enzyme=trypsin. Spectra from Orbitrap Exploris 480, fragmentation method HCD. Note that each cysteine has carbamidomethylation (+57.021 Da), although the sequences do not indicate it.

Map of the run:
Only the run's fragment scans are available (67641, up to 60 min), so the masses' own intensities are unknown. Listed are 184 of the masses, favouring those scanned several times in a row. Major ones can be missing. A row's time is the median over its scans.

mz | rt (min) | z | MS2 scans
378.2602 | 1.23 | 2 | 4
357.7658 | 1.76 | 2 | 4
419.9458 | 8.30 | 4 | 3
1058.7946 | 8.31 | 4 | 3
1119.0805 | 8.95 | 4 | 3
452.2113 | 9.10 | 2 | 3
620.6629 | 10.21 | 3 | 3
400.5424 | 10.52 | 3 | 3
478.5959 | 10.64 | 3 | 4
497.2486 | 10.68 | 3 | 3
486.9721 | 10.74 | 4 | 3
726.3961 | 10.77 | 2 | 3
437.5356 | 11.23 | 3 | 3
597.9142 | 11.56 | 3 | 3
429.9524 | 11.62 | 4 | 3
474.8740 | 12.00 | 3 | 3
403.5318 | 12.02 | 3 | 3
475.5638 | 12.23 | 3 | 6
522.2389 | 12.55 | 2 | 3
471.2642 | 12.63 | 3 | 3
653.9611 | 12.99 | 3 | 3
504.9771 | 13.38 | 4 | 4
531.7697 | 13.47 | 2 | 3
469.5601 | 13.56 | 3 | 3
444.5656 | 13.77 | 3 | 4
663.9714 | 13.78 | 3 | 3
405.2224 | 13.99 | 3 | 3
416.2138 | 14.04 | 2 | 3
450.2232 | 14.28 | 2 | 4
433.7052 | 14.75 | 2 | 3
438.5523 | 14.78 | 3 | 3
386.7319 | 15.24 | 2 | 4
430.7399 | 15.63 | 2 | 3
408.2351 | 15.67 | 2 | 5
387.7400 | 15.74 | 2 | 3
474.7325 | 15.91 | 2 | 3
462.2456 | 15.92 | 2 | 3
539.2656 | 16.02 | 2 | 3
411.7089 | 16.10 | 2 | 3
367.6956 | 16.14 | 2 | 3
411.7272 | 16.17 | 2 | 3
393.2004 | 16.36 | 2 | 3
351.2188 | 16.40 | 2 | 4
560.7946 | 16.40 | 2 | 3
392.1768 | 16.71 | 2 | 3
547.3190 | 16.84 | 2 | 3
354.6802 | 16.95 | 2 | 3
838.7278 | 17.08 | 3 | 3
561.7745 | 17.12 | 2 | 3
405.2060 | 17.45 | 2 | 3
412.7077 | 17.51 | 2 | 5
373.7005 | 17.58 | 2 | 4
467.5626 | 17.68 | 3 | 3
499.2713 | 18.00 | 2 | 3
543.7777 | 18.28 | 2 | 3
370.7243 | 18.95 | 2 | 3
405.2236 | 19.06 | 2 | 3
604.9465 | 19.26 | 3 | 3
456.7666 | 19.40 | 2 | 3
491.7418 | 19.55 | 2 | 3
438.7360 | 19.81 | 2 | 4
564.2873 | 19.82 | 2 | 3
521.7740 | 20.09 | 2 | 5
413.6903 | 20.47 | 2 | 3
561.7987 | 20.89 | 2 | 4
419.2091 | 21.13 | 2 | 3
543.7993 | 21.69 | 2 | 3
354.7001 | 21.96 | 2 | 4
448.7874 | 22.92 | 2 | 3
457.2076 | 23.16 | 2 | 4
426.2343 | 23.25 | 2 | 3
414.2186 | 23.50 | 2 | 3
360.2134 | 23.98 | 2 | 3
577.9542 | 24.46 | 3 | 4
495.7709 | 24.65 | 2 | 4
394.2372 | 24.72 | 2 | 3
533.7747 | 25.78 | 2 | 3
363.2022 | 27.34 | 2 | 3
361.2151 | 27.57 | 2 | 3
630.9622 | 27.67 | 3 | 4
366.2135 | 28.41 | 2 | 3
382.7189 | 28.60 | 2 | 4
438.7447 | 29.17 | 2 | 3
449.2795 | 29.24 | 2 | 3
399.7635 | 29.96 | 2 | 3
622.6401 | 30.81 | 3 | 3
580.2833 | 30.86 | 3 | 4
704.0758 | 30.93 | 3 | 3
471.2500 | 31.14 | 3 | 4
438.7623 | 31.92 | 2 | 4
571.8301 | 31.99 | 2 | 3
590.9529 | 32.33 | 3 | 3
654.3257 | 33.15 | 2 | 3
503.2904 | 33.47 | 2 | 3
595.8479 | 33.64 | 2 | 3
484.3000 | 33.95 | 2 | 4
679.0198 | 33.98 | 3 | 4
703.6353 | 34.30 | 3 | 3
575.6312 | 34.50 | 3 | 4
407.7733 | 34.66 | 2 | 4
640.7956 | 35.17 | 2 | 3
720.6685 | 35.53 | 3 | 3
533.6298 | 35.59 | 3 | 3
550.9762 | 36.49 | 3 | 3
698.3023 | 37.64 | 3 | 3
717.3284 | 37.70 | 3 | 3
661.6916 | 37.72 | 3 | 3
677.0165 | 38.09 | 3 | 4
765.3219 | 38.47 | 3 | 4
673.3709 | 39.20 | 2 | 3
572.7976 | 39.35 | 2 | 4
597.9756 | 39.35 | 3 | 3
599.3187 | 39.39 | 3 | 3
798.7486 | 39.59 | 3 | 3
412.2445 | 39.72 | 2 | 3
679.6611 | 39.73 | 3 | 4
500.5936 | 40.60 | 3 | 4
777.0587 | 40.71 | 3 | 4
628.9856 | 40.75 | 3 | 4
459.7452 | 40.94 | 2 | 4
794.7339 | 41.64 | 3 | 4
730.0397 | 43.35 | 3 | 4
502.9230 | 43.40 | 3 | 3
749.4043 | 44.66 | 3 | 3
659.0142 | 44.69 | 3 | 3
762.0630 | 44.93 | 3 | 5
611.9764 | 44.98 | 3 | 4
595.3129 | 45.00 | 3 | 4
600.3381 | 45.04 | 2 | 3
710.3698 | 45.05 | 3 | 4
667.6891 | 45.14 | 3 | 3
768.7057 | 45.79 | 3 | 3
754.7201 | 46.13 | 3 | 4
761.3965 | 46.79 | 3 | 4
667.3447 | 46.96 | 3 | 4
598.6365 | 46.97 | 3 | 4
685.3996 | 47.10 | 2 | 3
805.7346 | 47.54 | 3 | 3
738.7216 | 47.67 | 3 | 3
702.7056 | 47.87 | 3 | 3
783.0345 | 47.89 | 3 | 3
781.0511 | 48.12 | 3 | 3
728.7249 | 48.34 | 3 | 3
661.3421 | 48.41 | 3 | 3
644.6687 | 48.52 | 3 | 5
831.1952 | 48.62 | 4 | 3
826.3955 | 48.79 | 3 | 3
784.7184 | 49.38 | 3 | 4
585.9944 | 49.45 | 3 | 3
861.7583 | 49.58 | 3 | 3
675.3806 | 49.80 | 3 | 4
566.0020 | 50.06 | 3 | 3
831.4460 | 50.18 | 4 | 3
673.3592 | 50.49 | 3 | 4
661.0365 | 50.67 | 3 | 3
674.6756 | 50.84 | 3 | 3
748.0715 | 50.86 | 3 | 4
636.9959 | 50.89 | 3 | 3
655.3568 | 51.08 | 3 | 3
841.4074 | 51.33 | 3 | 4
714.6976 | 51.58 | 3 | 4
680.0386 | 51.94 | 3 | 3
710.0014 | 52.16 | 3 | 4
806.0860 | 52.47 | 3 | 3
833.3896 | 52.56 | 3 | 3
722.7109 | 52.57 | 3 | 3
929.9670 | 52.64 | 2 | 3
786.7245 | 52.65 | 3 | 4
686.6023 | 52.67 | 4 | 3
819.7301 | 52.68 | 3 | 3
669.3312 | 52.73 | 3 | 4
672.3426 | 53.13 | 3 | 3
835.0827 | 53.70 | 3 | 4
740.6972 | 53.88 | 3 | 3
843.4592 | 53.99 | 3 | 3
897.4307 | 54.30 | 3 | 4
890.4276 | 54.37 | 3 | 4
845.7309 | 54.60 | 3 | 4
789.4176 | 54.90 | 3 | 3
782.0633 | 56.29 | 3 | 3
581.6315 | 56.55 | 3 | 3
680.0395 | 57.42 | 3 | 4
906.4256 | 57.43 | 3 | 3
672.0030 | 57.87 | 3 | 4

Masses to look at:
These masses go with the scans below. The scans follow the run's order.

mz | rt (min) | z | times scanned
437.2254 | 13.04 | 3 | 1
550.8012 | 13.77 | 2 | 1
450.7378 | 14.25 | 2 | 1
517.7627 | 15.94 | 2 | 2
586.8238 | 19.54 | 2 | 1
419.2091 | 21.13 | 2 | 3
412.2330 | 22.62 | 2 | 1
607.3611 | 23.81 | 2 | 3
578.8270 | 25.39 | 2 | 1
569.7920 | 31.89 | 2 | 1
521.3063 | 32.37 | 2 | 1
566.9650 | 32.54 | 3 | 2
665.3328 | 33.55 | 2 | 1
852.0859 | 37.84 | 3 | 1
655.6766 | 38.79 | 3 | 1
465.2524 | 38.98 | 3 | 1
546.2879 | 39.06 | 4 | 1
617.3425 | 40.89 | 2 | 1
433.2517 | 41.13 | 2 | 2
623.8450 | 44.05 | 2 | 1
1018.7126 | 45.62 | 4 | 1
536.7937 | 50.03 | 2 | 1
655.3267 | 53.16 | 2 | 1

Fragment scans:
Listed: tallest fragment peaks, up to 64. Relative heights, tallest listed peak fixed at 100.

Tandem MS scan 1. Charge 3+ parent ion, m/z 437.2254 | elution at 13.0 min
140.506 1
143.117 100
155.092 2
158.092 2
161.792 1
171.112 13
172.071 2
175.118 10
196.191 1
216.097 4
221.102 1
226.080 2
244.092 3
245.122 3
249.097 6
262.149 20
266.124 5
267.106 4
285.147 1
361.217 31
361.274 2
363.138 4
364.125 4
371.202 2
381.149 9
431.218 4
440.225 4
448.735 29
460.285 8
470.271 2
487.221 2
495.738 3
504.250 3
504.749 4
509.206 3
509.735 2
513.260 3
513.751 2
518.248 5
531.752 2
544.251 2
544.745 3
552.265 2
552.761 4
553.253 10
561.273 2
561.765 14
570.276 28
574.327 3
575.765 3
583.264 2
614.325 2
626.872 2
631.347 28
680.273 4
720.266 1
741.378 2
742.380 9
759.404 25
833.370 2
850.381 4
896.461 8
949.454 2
Likeliest peptide: GLNEHQGNVVSR (confident)
Peak identities: 175.118 -> y1 | 262.149 -> y2 | 361.217 -> y3 | 460.285 -> y4 | 574.327 -> y5 | 631.347 -> y6 | 759.404 -> y7 | 896.461 -> y8 | 448.735 -> y8²⁺ | 513.260 -> y9²⁺ | 570.276 -> y10²⁺ | 171.112 -> b2 | 850.381 -> b8 | 158.092 -> y1-NH3 | 245.122 -> y2-NH3 | 614.325 -> y6-NH3 | 742.380 -> y7-NH3 | 371.202 -> y7-H2O²⁺ | 440.225 -> y8-NH3²⁺ | 504.250 -> y9-H2O²⁺ | 504.749 -> y9-NH3²⁺ | 561.273 -> y10-H2O²⁺ | 561.765 -> y10-NH3²⁺ | 143.117 -> a2 | 431.218 -> parent-H2O³⁺ | 172.071 -> int(GN) | 216.097 -> int(NE-CO) | 226.080 -> int(NE-H2O) | 244.092 -> int(NE) | 249.097 -> int(EH-H2O) | 266.124 -> int(HQ) | 267.106 -> int(EH) | 363.138 -> int(NEH-H2O) | 381.149 -> int(NEH) | 509.206 -> int(NEHQ)

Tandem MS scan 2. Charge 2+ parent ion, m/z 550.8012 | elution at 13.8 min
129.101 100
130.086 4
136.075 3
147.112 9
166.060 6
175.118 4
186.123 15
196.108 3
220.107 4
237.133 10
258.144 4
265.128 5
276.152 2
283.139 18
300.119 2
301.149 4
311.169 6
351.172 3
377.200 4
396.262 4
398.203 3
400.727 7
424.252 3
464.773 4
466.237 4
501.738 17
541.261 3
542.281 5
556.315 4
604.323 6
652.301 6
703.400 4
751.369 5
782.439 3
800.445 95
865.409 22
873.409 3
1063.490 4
Likeliest peptide: DGKPVNLTEK (confident)
Peak identities: 147.112 -> y1 | 276.152 -> y2 | 377.200 -> y3 | 604.323 -> y5 | 703.400 -> y6 | 800.445 -> y7 | 400.727 -> y7²⁺ | 464.773 -> y8²⁺ | 301.149 -> b3 | 398.203 -> b4 | 129.101 -> y1-H2O | 130.086 -> y1-NH3 | 258.144 -> y2-H2O | 782.439 -> y7-H2O | 283.139 -> b3-H2O | 542.281 -> parent-NH3²⁺ | 186.123 -> int(GK) | 311.169 -> int(PVN) | 424.252 -> int(PVNL)

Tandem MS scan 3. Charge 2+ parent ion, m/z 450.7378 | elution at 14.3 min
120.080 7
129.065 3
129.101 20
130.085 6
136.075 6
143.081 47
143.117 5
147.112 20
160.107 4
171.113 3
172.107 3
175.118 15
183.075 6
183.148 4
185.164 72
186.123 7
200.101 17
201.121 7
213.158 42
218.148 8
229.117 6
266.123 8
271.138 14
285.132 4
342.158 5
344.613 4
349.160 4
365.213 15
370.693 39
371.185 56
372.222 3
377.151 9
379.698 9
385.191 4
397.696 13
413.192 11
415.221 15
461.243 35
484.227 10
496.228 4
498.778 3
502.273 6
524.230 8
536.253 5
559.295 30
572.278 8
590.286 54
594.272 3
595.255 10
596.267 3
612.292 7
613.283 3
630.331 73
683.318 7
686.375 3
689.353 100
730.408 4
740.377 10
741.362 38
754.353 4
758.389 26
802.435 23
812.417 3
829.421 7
Likeliest peptide: AAQAGHFAK (confident)
Peak identities: 147.112 -> y1 | 218.148 -> y2 | 365.213 -> y3 | 502.273 -> y4 | 559.295 -> y5 | 630.331 -> y6 | 758.389 -> y7 | 379.698 -> y7²⁺ | 829.421 -> y8 | 415.221 -> y8²⁺ | 143.081 -> b2 | 271.138 -> b3 | 536.253 -> b6 | 683.318 -> b7 | 754.353 -> b8 | 129.101 -> y1-H2O | 130.085 -> y1-NH3 | 201.121 -> y2-NH3 | 741.362 -> y7-NH3 | 371.185 -> y7-NH3²⁺ | 129.065 -> int(AG) | 172.107 -> int(AQ-CO) | 200.101 -> int(AQ) | 266.123 -> int(AGH) | 285.132 -> int(HF) | 413.192 -> int(AGHF) | 120.080 -> imm. F

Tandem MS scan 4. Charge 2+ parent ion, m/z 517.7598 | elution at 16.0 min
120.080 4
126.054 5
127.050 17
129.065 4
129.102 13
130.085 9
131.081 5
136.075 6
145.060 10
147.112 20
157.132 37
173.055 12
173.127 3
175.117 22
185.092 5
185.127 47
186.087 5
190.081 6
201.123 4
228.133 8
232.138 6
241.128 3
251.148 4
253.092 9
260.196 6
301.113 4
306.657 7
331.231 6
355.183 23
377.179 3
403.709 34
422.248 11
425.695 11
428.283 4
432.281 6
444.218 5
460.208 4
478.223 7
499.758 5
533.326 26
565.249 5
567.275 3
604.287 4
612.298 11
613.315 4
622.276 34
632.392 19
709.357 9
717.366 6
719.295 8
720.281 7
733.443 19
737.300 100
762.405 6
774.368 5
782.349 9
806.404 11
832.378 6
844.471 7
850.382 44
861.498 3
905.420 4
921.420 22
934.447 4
Likeliest peptide: IAIN(deam)GSTSDR (confident)
Peak identities: 175.117 -> y1 | 377.179 -> y3 | 478.223 -> y4 | 565.249 -> y5 | 622.276 -> y6 | 737.300 -> y7 | 850.382 -> y8 | 425.695 -> y8²⁺ | 921.420 -> y9 | 185.127 -> b2 | 460.208 -> y4-H2O | 719.295 -> y7-H2O | 720.281 -> y7-NH3 | 832.378 -> y8-H2O | 157.132 -> a2 | 127.050 -> int(GS-H2O) | 145.060 -> int(GS) | 173.055 -> int(N(deam)G)

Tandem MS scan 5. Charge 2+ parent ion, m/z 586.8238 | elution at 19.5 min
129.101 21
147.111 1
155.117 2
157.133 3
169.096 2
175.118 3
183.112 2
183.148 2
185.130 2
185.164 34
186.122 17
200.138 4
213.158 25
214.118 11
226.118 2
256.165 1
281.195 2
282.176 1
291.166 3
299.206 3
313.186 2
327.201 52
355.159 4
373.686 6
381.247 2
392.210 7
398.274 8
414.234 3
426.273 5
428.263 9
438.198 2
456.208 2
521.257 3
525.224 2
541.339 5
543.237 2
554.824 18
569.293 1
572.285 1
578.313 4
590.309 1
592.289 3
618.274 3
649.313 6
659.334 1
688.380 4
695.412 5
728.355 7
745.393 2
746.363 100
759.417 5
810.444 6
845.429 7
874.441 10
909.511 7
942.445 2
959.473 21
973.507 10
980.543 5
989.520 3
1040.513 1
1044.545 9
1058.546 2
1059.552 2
Likeliest peptide: KAVDAM(ox)IPVGR (confident)
Peak identities: 175.118 -> y1 | 428.263 -> y4 | 541.339 -> y5 | 688.380 -> y6 | 759.417 -> y7 | 874.441 -> y8 | 973.507 -> y9 | 1044.545 -> y10 | 200.138 -> b2 | 299.206 -> b3 | 414.234 -> b4 | 745.393 -> b7 | 695.412 -> y7-CH4SO | 810.444 -> y8-CH4SO | 909.511 -> y9-CH4SO | 980.543 -> y10-CH4SO | 183.112 -> b2-NH3 | 281.195 -> b3-H2O | 282.176 -> b3-NH3 | 728.355 -> b7-NH3 | 554.824 -> parent-CH4SO²⁺ | 578.313 -> parent-NH3²⁺

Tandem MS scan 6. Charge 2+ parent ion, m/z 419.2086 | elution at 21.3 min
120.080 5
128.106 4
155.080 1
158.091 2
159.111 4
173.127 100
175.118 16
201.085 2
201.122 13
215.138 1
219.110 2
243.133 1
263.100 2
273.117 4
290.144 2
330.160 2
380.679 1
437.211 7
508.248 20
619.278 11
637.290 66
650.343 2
Likeliest peptide: SIEAFDR (confident)
Peak identities: 175.118 -> y1 | 290.144 -> y2 | 437.211 -> y3 | 508.248 -> y4 | 637.290 -> y5 | 201.122 -> b2 | 330.160 -> b3 | 158.091 -> y1-NH3 | 273.117 -> y2-NH3 | 619.278 -> y5-H2O | 173.127 -> a2 | 201.085 -> int(EA) | 215.138 -> int(IE-CO) | 219.110 -> int(AF) | 243.133 -> int(IE) | 263.100 -> int(FD) | 120.080 -> imm. F

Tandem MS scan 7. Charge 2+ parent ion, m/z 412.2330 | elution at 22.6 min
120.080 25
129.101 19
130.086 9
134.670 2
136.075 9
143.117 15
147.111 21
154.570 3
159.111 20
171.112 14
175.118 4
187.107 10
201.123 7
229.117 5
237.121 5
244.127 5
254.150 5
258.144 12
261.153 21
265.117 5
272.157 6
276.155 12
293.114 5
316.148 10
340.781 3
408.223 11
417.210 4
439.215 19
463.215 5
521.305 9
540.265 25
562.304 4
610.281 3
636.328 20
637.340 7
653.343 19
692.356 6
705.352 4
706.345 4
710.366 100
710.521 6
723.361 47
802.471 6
Likeliest peptide: LGLTYEK (probable)
Peak identities: 147.111 -> y1 | 276.155 -> y2 | 439.215 -> y3 | 540.265 -> y4 | 653.343 -> y5 | 710.366 -> y6 | 171.112 -> b2 | 129.101 -> y1-H2O | 130.086 -> y1-NH3 | 258.144 -> y2-H2O | 692.356 -> y6-H2O | 143.117 -> a2 | 237.121 -> int(TY-CO) | 254.150 -> int(GLT-H2O) | 265.117 -> int(TY) | 272.157 -> int(GLT) | 136.075 -> imm. Y

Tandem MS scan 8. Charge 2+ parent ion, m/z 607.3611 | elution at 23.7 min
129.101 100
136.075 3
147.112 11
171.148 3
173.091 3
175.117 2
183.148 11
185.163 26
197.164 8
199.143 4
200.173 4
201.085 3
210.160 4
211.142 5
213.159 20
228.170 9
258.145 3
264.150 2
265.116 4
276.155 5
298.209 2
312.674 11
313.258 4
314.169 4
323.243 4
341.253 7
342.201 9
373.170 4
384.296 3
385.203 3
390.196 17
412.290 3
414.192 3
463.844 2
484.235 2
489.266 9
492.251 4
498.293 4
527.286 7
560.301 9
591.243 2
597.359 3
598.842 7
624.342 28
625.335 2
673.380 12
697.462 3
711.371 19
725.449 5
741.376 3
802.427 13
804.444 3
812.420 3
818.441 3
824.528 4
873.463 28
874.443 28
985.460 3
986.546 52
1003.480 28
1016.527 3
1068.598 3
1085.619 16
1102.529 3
Likeliest peptide: KVLAELAVNEK (confident)
Peak identities: 147.112 -> y1 | 276.155 -> y2 | 390.196 -> y3 | 489.266 -> y4 | 560.301 -> y5 | 673.380 -> y6 | 802.427 -> y7 | 873.463 -> y8 | 986.546 -> y9 | 1085.619 -> y10 | 228.170 -> b2 | 341.253 -> b3 | 412.290 -> b4 | 725.449 -> b7 | 129.101 -> y1-H2O | 258.145 -> y2-H2O | 373.170 -> y3-NH3 | 1068.598 -> y10-NH3 | 210.160 -> b2-H2O | 211.142 -> b2-NH3 | 323.243 -> b3-H2O | 200.173 -> a2 | 313.258 -> a3 | 384.296 -> a4 | 697.462 -> a7 | 598.842 -> parent-NH3²⁺ | 314.169 -> int(LAE)

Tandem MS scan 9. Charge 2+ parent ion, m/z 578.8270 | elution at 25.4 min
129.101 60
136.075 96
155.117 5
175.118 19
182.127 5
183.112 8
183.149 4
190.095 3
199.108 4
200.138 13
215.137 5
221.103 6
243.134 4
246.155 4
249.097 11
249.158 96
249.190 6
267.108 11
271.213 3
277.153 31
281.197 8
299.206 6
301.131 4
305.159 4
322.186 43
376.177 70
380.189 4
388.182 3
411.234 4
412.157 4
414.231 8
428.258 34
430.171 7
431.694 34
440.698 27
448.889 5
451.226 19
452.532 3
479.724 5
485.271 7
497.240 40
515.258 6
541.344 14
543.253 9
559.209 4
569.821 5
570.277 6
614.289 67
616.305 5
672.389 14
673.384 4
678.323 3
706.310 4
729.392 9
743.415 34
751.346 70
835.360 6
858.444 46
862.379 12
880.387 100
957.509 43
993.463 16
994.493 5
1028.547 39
Compared with scan 5, this peptide measures about 15.99 Da lighter. Shared peaks include scan 5's b2, b3, b4, y1, y4 and y5. Moved by the same mass: that scan's b7 to 729.392, y6 to 672.389, y7 to 743.415, y8 to 858.444, y9 to 957.509.
Likeliest peptide: KAVDAMIPVGR (confident)
Peak identities: 175.118 -> y1 | 428.258 -> y4 | 541.344 -> y5 | 672.389 -> y6 | 743.415 -> y7 | 858.444 -> y8 | 957.509 -> y9 | 1028.547 -> y10 | 200.138 -> b2 | 299.206 -> b3 | 414.231 -> b4 | 485.271 -> b5 | 243.134 -> b5²⁺ | 616.305 -> b6 | 729.392 -> b7 | 411.234 -> y4-NH3 | 182.127 -> b2-H2O | 183.112 -> b2-NH3 | 281.197 -> b3-H2O | 271.213 -> a3 | 569.821 -> parent-H2O²⁺

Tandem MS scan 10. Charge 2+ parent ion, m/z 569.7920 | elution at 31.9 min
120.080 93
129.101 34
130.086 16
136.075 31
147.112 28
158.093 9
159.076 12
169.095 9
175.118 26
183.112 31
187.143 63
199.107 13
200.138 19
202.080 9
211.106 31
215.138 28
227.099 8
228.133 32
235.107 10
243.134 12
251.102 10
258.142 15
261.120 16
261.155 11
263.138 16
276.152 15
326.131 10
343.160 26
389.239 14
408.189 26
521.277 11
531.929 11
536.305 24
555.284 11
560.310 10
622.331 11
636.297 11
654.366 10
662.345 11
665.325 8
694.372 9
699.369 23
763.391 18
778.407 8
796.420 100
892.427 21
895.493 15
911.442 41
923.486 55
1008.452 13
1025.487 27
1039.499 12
Likeliest peptide: LNDPYFIEK (confident)
Peak identities: 147.112 -> y1 | 276.152 -> y2 | 389.239 -> y3 | 536.305 -> y4 | 699.369 -> y5 | 796.420 -> y6 | 911.442 -> y7 | 1025.487 -> y8 | 228.133 -> b2 | 343.160 -> b3 | 129.101 -> y1-H2O | 130.086 -> y1-NH3 | 258.142 -> y2-H2O | 778.407 -> y6-H2O | 211.106 -> b2-NH3 | 326.131 -> b3-NH3 | 200.138 -> a2 | 215.138 -> int(IE-CO) | 243.134 -> int(IE) | 261.120 -> int(PY) | 408.189 -> int(PYF) | 521.277 -> int(PYFI) | 120.080 -> imm. F | 136.075 -> imm. Y

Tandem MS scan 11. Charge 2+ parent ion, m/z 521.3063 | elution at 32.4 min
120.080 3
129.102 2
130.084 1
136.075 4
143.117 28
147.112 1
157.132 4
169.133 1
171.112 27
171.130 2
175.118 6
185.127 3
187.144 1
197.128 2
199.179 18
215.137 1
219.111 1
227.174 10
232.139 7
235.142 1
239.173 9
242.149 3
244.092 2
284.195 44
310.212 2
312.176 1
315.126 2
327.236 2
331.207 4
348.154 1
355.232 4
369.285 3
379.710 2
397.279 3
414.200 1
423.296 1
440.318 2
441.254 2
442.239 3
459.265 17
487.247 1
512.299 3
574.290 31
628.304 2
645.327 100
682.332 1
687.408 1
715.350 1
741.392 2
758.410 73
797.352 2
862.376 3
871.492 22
Likeliest peptide: GLLLADQVGR (confident)
Peak identities: 175.118 -> y1 | 232.139 -> y2 | 331.207 -> y3 | 459.265 -> y4 | 574.290 -> y5 | 645.327 -> y6 | 758.410 -> y7 | 379.710 -> y7²⁺ | 871.492 -> y8 | 171.112 -> b2 | 284.195 -> b3 | 397.279 -> b4 | 441.254 -> y4-H2O | 442.239 -> y4-NH3 | 628.304 -> y6-NH3 | 143.117 -> a2 | 369.285 -> a4 | 512.299 -> parent-H2O²⁺ | 157.132 -> int(LA-CO) | 185.127 -> int(LA) | 199.179 -> int(LL-CO) | 227.174 -> int(LL) | 244.092 -> int(DQ) | 315.126 -> int(ADQ)

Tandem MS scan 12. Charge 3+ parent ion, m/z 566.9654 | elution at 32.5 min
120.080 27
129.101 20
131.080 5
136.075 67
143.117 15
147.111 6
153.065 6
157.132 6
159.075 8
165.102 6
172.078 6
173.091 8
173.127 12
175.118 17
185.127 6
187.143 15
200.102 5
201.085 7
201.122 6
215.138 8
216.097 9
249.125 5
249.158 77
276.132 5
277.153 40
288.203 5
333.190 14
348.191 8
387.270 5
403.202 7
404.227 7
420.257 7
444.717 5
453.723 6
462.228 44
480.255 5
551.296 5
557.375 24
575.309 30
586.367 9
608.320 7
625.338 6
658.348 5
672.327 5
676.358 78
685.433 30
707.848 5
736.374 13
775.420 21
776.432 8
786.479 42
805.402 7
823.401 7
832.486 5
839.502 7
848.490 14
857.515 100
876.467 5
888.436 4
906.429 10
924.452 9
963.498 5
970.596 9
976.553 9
Likeliest peptide: KFQFGQSTVTLETGR (confident)
Peak identities: 175.118 -> y1 | 333.190 -> y3 | 462.228 -> y4 | 575.309 -> y5 | 676.358 -> y6 | 775.420 -> y7 | 876.467 -> y8 | 963.498 -> y9 | 404.227 -> b3 | 551.296 -> b4 | 608.320 -> b5 | 736.374 -> b6 | 823.401 -> b7 | 924.452 -> b8 | 658.348 -> y6-H2O | 805.402 -> b7-H2O | 403.202 -> b7-H2O²⁺ | 906.429 -> b8-H2O | 453.723 -> b8-H2O²⁺ | 120.080 -> imm. F

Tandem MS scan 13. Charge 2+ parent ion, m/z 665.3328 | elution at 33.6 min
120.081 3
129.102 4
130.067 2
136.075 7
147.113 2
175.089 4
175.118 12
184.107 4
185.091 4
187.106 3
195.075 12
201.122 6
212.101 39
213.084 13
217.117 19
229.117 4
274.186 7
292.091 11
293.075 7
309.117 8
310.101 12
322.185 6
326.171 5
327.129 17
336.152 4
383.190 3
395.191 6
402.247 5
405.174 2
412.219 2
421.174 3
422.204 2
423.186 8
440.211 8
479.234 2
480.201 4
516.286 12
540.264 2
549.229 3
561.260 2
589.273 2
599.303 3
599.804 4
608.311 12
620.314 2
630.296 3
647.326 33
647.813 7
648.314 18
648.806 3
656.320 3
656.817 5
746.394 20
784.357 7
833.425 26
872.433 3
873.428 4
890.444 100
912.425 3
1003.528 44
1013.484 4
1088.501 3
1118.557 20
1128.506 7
Likeliest peptide: NPDLGSVMNQVR (confident)
Peak identities: 175.118 -> y1 | 274.186 -> y2 | 402.247 -> y3 | 516.286 -> y4 | 647.326 -> y5 | 746.394 -> y6 | 833.425 -> y7 | 890.444 -> y8 | 1003.528 -> y9 | 1118.557 -> y10 | 608.311 -> y11²⁺ | 212.101 -> b2 | 327.129 -> b3 | 440.211 -> b4 | 630.296 -> y5-NH3 | 872.433 -> y8-H2O | 599.303 -> y11-H2O²⁺ | 195.075 -> b2-NH3 | 309.117 -> b3-H2O | 310.101 -> b3-NH3 | 422.204 -> b4-H2O | 423.186 -> b4-NH3 | 480.201 -> b5-NH3 | 184.107 -> a2 | 412.219 -> a4 | 656.320 -> parent-H2O²⁺ | 656.817 -> parent-NH3²⁺ | 185.091 -> int(PD-CO) | 187.106 -> int(SV) | 201.122 -> int(DL-CO) | 213.084 -> int(PD) | 229.117 -> int(DL) | 326.171 -> int(PDL) | 383.190 -> int(PDLG) | 599.804 -> y11-H2O²⁺ 13C | 873.428 -> y8-H2O 13C

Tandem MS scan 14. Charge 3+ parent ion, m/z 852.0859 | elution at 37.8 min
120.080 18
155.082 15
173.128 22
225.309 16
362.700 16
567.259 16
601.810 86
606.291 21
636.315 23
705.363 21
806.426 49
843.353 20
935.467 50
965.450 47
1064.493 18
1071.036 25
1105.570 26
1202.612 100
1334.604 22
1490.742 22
Likeliest peptide: SNHGPLVMEVNSSPGLEGIETTTGK (probable)
Peak identities: 636.315 -> y6 | 806.426 -> y8 | 935.467 -> y9 | 1105.570 -> y11 | 1202.612 -> y12 | 601.810 -> y12²⁺ | 1490.742 -> y15 | 606.291 -> b6 | 705.363 -> b7 | 965.450 -> b9 | 1064.493 -> b10 | 1071.036 -> y21-H2O²⁺ | 1334.604 -> b13-H2O | 155.082 -> int(GP)

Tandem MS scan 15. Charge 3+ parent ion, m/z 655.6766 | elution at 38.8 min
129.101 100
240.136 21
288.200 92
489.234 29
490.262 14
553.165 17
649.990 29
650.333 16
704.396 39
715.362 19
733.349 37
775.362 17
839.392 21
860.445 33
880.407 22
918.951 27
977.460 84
Likeliest peptide: KGAVDFLEKPFNESDLR (probable)
Peak identities: 288.200 -> y2 | 490.262 -> y4 | 733.349 -> y6 | 880.407 -> y7 | 977.460 -> y8 | 489.234 -> y8²⁺ | 918.951 -> y16²⁺ | 860.445 -> b8 | 240.136 -> b3-NH3 | 649.990 -> parent-NH3³⁺

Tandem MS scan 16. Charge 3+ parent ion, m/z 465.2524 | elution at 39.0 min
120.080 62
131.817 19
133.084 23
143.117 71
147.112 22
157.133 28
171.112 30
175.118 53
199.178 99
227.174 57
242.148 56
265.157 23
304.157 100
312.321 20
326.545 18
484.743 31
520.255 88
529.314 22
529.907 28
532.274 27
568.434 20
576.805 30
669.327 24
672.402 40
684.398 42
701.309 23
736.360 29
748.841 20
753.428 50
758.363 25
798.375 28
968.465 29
Likeliest peptide: GAILAGLEHLDER (confident)
Peak identities: 175.118 -> y1 | 304.157 -> y2 | 532.274 -> y4 | 669.327 -> y5 | 798.375 -> y6 | 968.465 -> y8 | 484.743 -> y8²⁺ | 520.255 -> y9²⁺ | 576.805 -> y10²⁺ | 242.148 -> b3

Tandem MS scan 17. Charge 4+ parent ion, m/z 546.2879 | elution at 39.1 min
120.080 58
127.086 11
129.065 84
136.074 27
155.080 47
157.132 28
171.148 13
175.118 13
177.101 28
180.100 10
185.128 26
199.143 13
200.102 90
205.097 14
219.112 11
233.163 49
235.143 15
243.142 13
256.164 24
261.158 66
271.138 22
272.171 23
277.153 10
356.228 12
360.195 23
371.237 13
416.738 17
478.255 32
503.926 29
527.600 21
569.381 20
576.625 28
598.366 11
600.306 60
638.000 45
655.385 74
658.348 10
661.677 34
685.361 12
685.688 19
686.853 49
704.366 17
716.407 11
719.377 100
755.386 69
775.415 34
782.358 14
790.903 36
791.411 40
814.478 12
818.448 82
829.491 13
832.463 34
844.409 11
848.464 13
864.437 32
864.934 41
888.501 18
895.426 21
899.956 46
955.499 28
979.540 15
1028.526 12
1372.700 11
Likeliest peptide: AGAALAFAHGFNVHYGQVVPR (confident)
Peak identities: 175.118 -> y1 | 272.171 -> y2 | 371.237 -> y3 | 598.366 -> y5 | 655.385 -> y6 | 818.448 -> y7 | 955.499 -> y8 | 478.255 -> y8²⁺ | 658.348 -> y11²⁺ | 1372.700 -> y12 | 686.853 -> y12²⁺ | 755.386 -> y13²⁺ | 503.926 -> y13³⁺ | 790.903 -> y14²⁺ | 527.600 -> y14³⁺ | 864.437 -> y15²⁺ | 576.625 -> y15³⁺ | 899.956 -> y16²⁺ | 600.306 -> y16³⁺ | 638.000 -> y17³⁺ | 661.677 -> y18³⁺ | 685.361 -> y19³⁺ | 704.366 -> y20³⁺ | 129.065 -> b2 | 200.102 -> b3 | 271.138 -> b4 | 243.142 -> a4 | 157.132 -> int(AL-CO) | 171.148 -> int(VV-CO) | 177.101 -> int(GF-CO) | 185.128 -> int(AL) | 199.143 -> int(VV) | 205.097 -> int(GF) | 219.112 -> int(AF) | 256.164 -> int(AAL) | 120.080 -> imm. F | 136.074 -> imm. Y | 791.411 -> y14²⁺ 13C | 864.934 -> y15²⁺ 13C

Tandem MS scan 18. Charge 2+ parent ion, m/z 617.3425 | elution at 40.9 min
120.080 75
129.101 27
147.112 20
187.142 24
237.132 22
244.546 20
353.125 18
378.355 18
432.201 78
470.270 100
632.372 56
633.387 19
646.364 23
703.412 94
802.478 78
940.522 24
Likeliest peptide: FFHVAPLAGFK (confident)
Peak identities: 147.112 -> y1 | 632.372 -> y6 | 703.412 -> y7 | 802.478 -> y8 | 470.270 -> y9²⁺ | 432.201 -> b3 | 129.101 -> y1-H2O | 237.132 -> int(HV) | 120.080 -> imm. F

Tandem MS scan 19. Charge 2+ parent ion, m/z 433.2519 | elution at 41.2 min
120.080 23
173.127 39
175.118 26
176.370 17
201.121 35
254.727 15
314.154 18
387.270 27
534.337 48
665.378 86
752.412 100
Likeliest peptide: LSMFVLR (confident)
Peak identities: 175.118 -> y1 | 387.270 -> y3 | 534.337 -> y4 | 665.378 -> y5 | 752.412 -> y6 | 201.121 -> b2 | 314.154 -> b3-H2O | 173.127 -> a2 | 120.080 -> imm. F

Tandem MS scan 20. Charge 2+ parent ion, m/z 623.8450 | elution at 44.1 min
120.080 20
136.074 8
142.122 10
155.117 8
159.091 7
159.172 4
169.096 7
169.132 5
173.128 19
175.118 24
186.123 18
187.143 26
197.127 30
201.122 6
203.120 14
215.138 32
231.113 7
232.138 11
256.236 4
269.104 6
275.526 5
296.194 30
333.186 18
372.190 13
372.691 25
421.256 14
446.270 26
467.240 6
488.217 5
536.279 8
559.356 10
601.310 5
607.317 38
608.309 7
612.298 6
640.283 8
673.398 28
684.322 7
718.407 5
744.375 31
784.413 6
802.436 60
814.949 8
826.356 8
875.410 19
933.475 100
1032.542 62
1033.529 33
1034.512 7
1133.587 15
Likeliest peptide: LTVMENLLTGR (confident)
Peak identities: 175.118 -> y1 | 232.138 -> y2 | 333.186 -> y3 | 446.270 -> y4 | 559.356 -> y5 | 673.398 -> y6 | 802.436 -> y7 | 933.475 -> y8 | 467.240 -> y8²⁺ | 1032.542 -> y9 | 1133.587 -> y10 | 215.138 -> b2 | 197.127 -> b2-H2O | 296.194 -> b3-H2O | 187.143 -> a2 | 173.128 -> int(TV-CO) | 201.122 -> int(TV) | 203.120 -> int(VM-CO) | 231.113 -> int(VM) | 488.217 -> int(MENL)

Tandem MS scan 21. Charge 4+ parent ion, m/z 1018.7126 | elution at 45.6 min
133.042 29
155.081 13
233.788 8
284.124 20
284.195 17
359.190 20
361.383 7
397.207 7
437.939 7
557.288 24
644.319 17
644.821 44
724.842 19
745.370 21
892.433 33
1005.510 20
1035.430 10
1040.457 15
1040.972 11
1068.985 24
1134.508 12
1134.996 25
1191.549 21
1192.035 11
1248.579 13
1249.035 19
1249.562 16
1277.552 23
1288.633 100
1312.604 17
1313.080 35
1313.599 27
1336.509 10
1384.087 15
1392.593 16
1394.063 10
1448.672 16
Likeliest peptide: VAILSGGGSGHEPMHCGFVGEGMLDGACPGEIFTSPTPDK (probable)
Peak identities: 359.190 -> y3 | 557.288 -> y5 | 644.319 -> y6 | 745.370 -> y7 | 892.433 -> y8 | 1005.510 -> y9 | 1288.633 -> y12 | 644.821 -> y12²⁺ | 1448.672 -> y13 | 724.842 -> y13²⁺ | 284.195 -> b3 | 1040.457 -> b21²⁺ | 1068.985 -> b22²⁺ | 1134.508 -> b23²⁺ | 1248.579 -> b25²⁺ | 1312.604 -> b27²⁺ | 1392.593 -> b28²⁺ | 1313.080 -> y25-NH3²⁺ | 155.081 -> int(PG) | 284.124 -> int(PGE) | 397.207 -> int(PGEI) | 133.042 -> imm. C(cam)

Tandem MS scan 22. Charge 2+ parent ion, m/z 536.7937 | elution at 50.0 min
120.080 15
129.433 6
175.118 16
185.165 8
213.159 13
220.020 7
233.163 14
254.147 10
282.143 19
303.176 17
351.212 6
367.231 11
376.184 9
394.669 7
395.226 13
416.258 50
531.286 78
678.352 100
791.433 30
Likeliest peptide: (pyro)-QAVLFDLGAR (confident)
Peak identities: 175.118 -> y1 | 303.176 -> y3 | 416.258 -> y4 | 531.286 -> y5 | 678.352 -> y6 | 791.433 -> y7 | 282.143 -> b3 | 395.226 -> b4 | 254.147 -> a3 | 367.231 -> a4 | 185.165 -> int(VL-CO) | 213.159 -> int(VL) | 376.184 -> int(LFD) | 120.080 -> imm. F

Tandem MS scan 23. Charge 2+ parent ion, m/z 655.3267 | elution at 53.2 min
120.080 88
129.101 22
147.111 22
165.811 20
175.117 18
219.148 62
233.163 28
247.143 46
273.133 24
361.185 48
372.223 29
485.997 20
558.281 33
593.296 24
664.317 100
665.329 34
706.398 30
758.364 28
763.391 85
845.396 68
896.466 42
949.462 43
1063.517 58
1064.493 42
Likeliest peptide: VFNWVATMWR (confident)
Peak identities: 175.117 -> y1 | 593.296 -> y4 | 664.317 -> y5 | 763.391 -> y6 | 1063.517 -> y8 | 247.143 -> b2 | 361.185 -> b3 | 949.462 -> b8 | 219.148 -> a2 | 120.080 -> imm. F

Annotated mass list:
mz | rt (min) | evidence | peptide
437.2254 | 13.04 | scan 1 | GLNEHQGNVVSR
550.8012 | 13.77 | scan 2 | DGKPVNLTEK
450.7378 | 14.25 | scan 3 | AAQAGHFAK
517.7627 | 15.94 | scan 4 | IAIN(deam)GSTSDR
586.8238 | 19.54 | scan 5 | KAVDAM(ox)IPVGR
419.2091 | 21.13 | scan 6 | SIEAFDR
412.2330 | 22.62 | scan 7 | LGLTYEK
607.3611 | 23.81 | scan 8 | KVLAELAVNEK
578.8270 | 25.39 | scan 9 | KAVDAMIPVGR
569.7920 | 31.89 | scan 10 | LNDPYFIEK
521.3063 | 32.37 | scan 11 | GLLLADQVGR
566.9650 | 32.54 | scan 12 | KFQFGQSTVTLETGR
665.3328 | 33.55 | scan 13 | NPDLGSVMNQVR
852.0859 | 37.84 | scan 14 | SNHGPLVMEVNSSPGLEGIETTTGK
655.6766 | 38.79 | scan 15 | KGAVDFLEKPFNESDLR
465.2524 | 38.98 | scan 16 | GAILAGLEHLDER
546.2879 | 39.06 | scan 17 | AGAALAFAHGFNVHYGQVVPR
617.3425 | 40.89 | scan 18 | FFHVAPLAGFK
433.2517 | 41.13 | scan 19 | LSMFVLR
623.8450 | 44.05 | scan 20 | LTVMENLLTGR
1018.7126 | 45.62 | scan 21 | VAILSGGGSGHEPMHCGFVGEGMLDGACPGEIFTSPTPDK
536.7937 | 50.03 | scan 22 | (pyro)-QAVLFDLGAR
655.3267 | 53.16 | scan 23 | VFNWVATMWR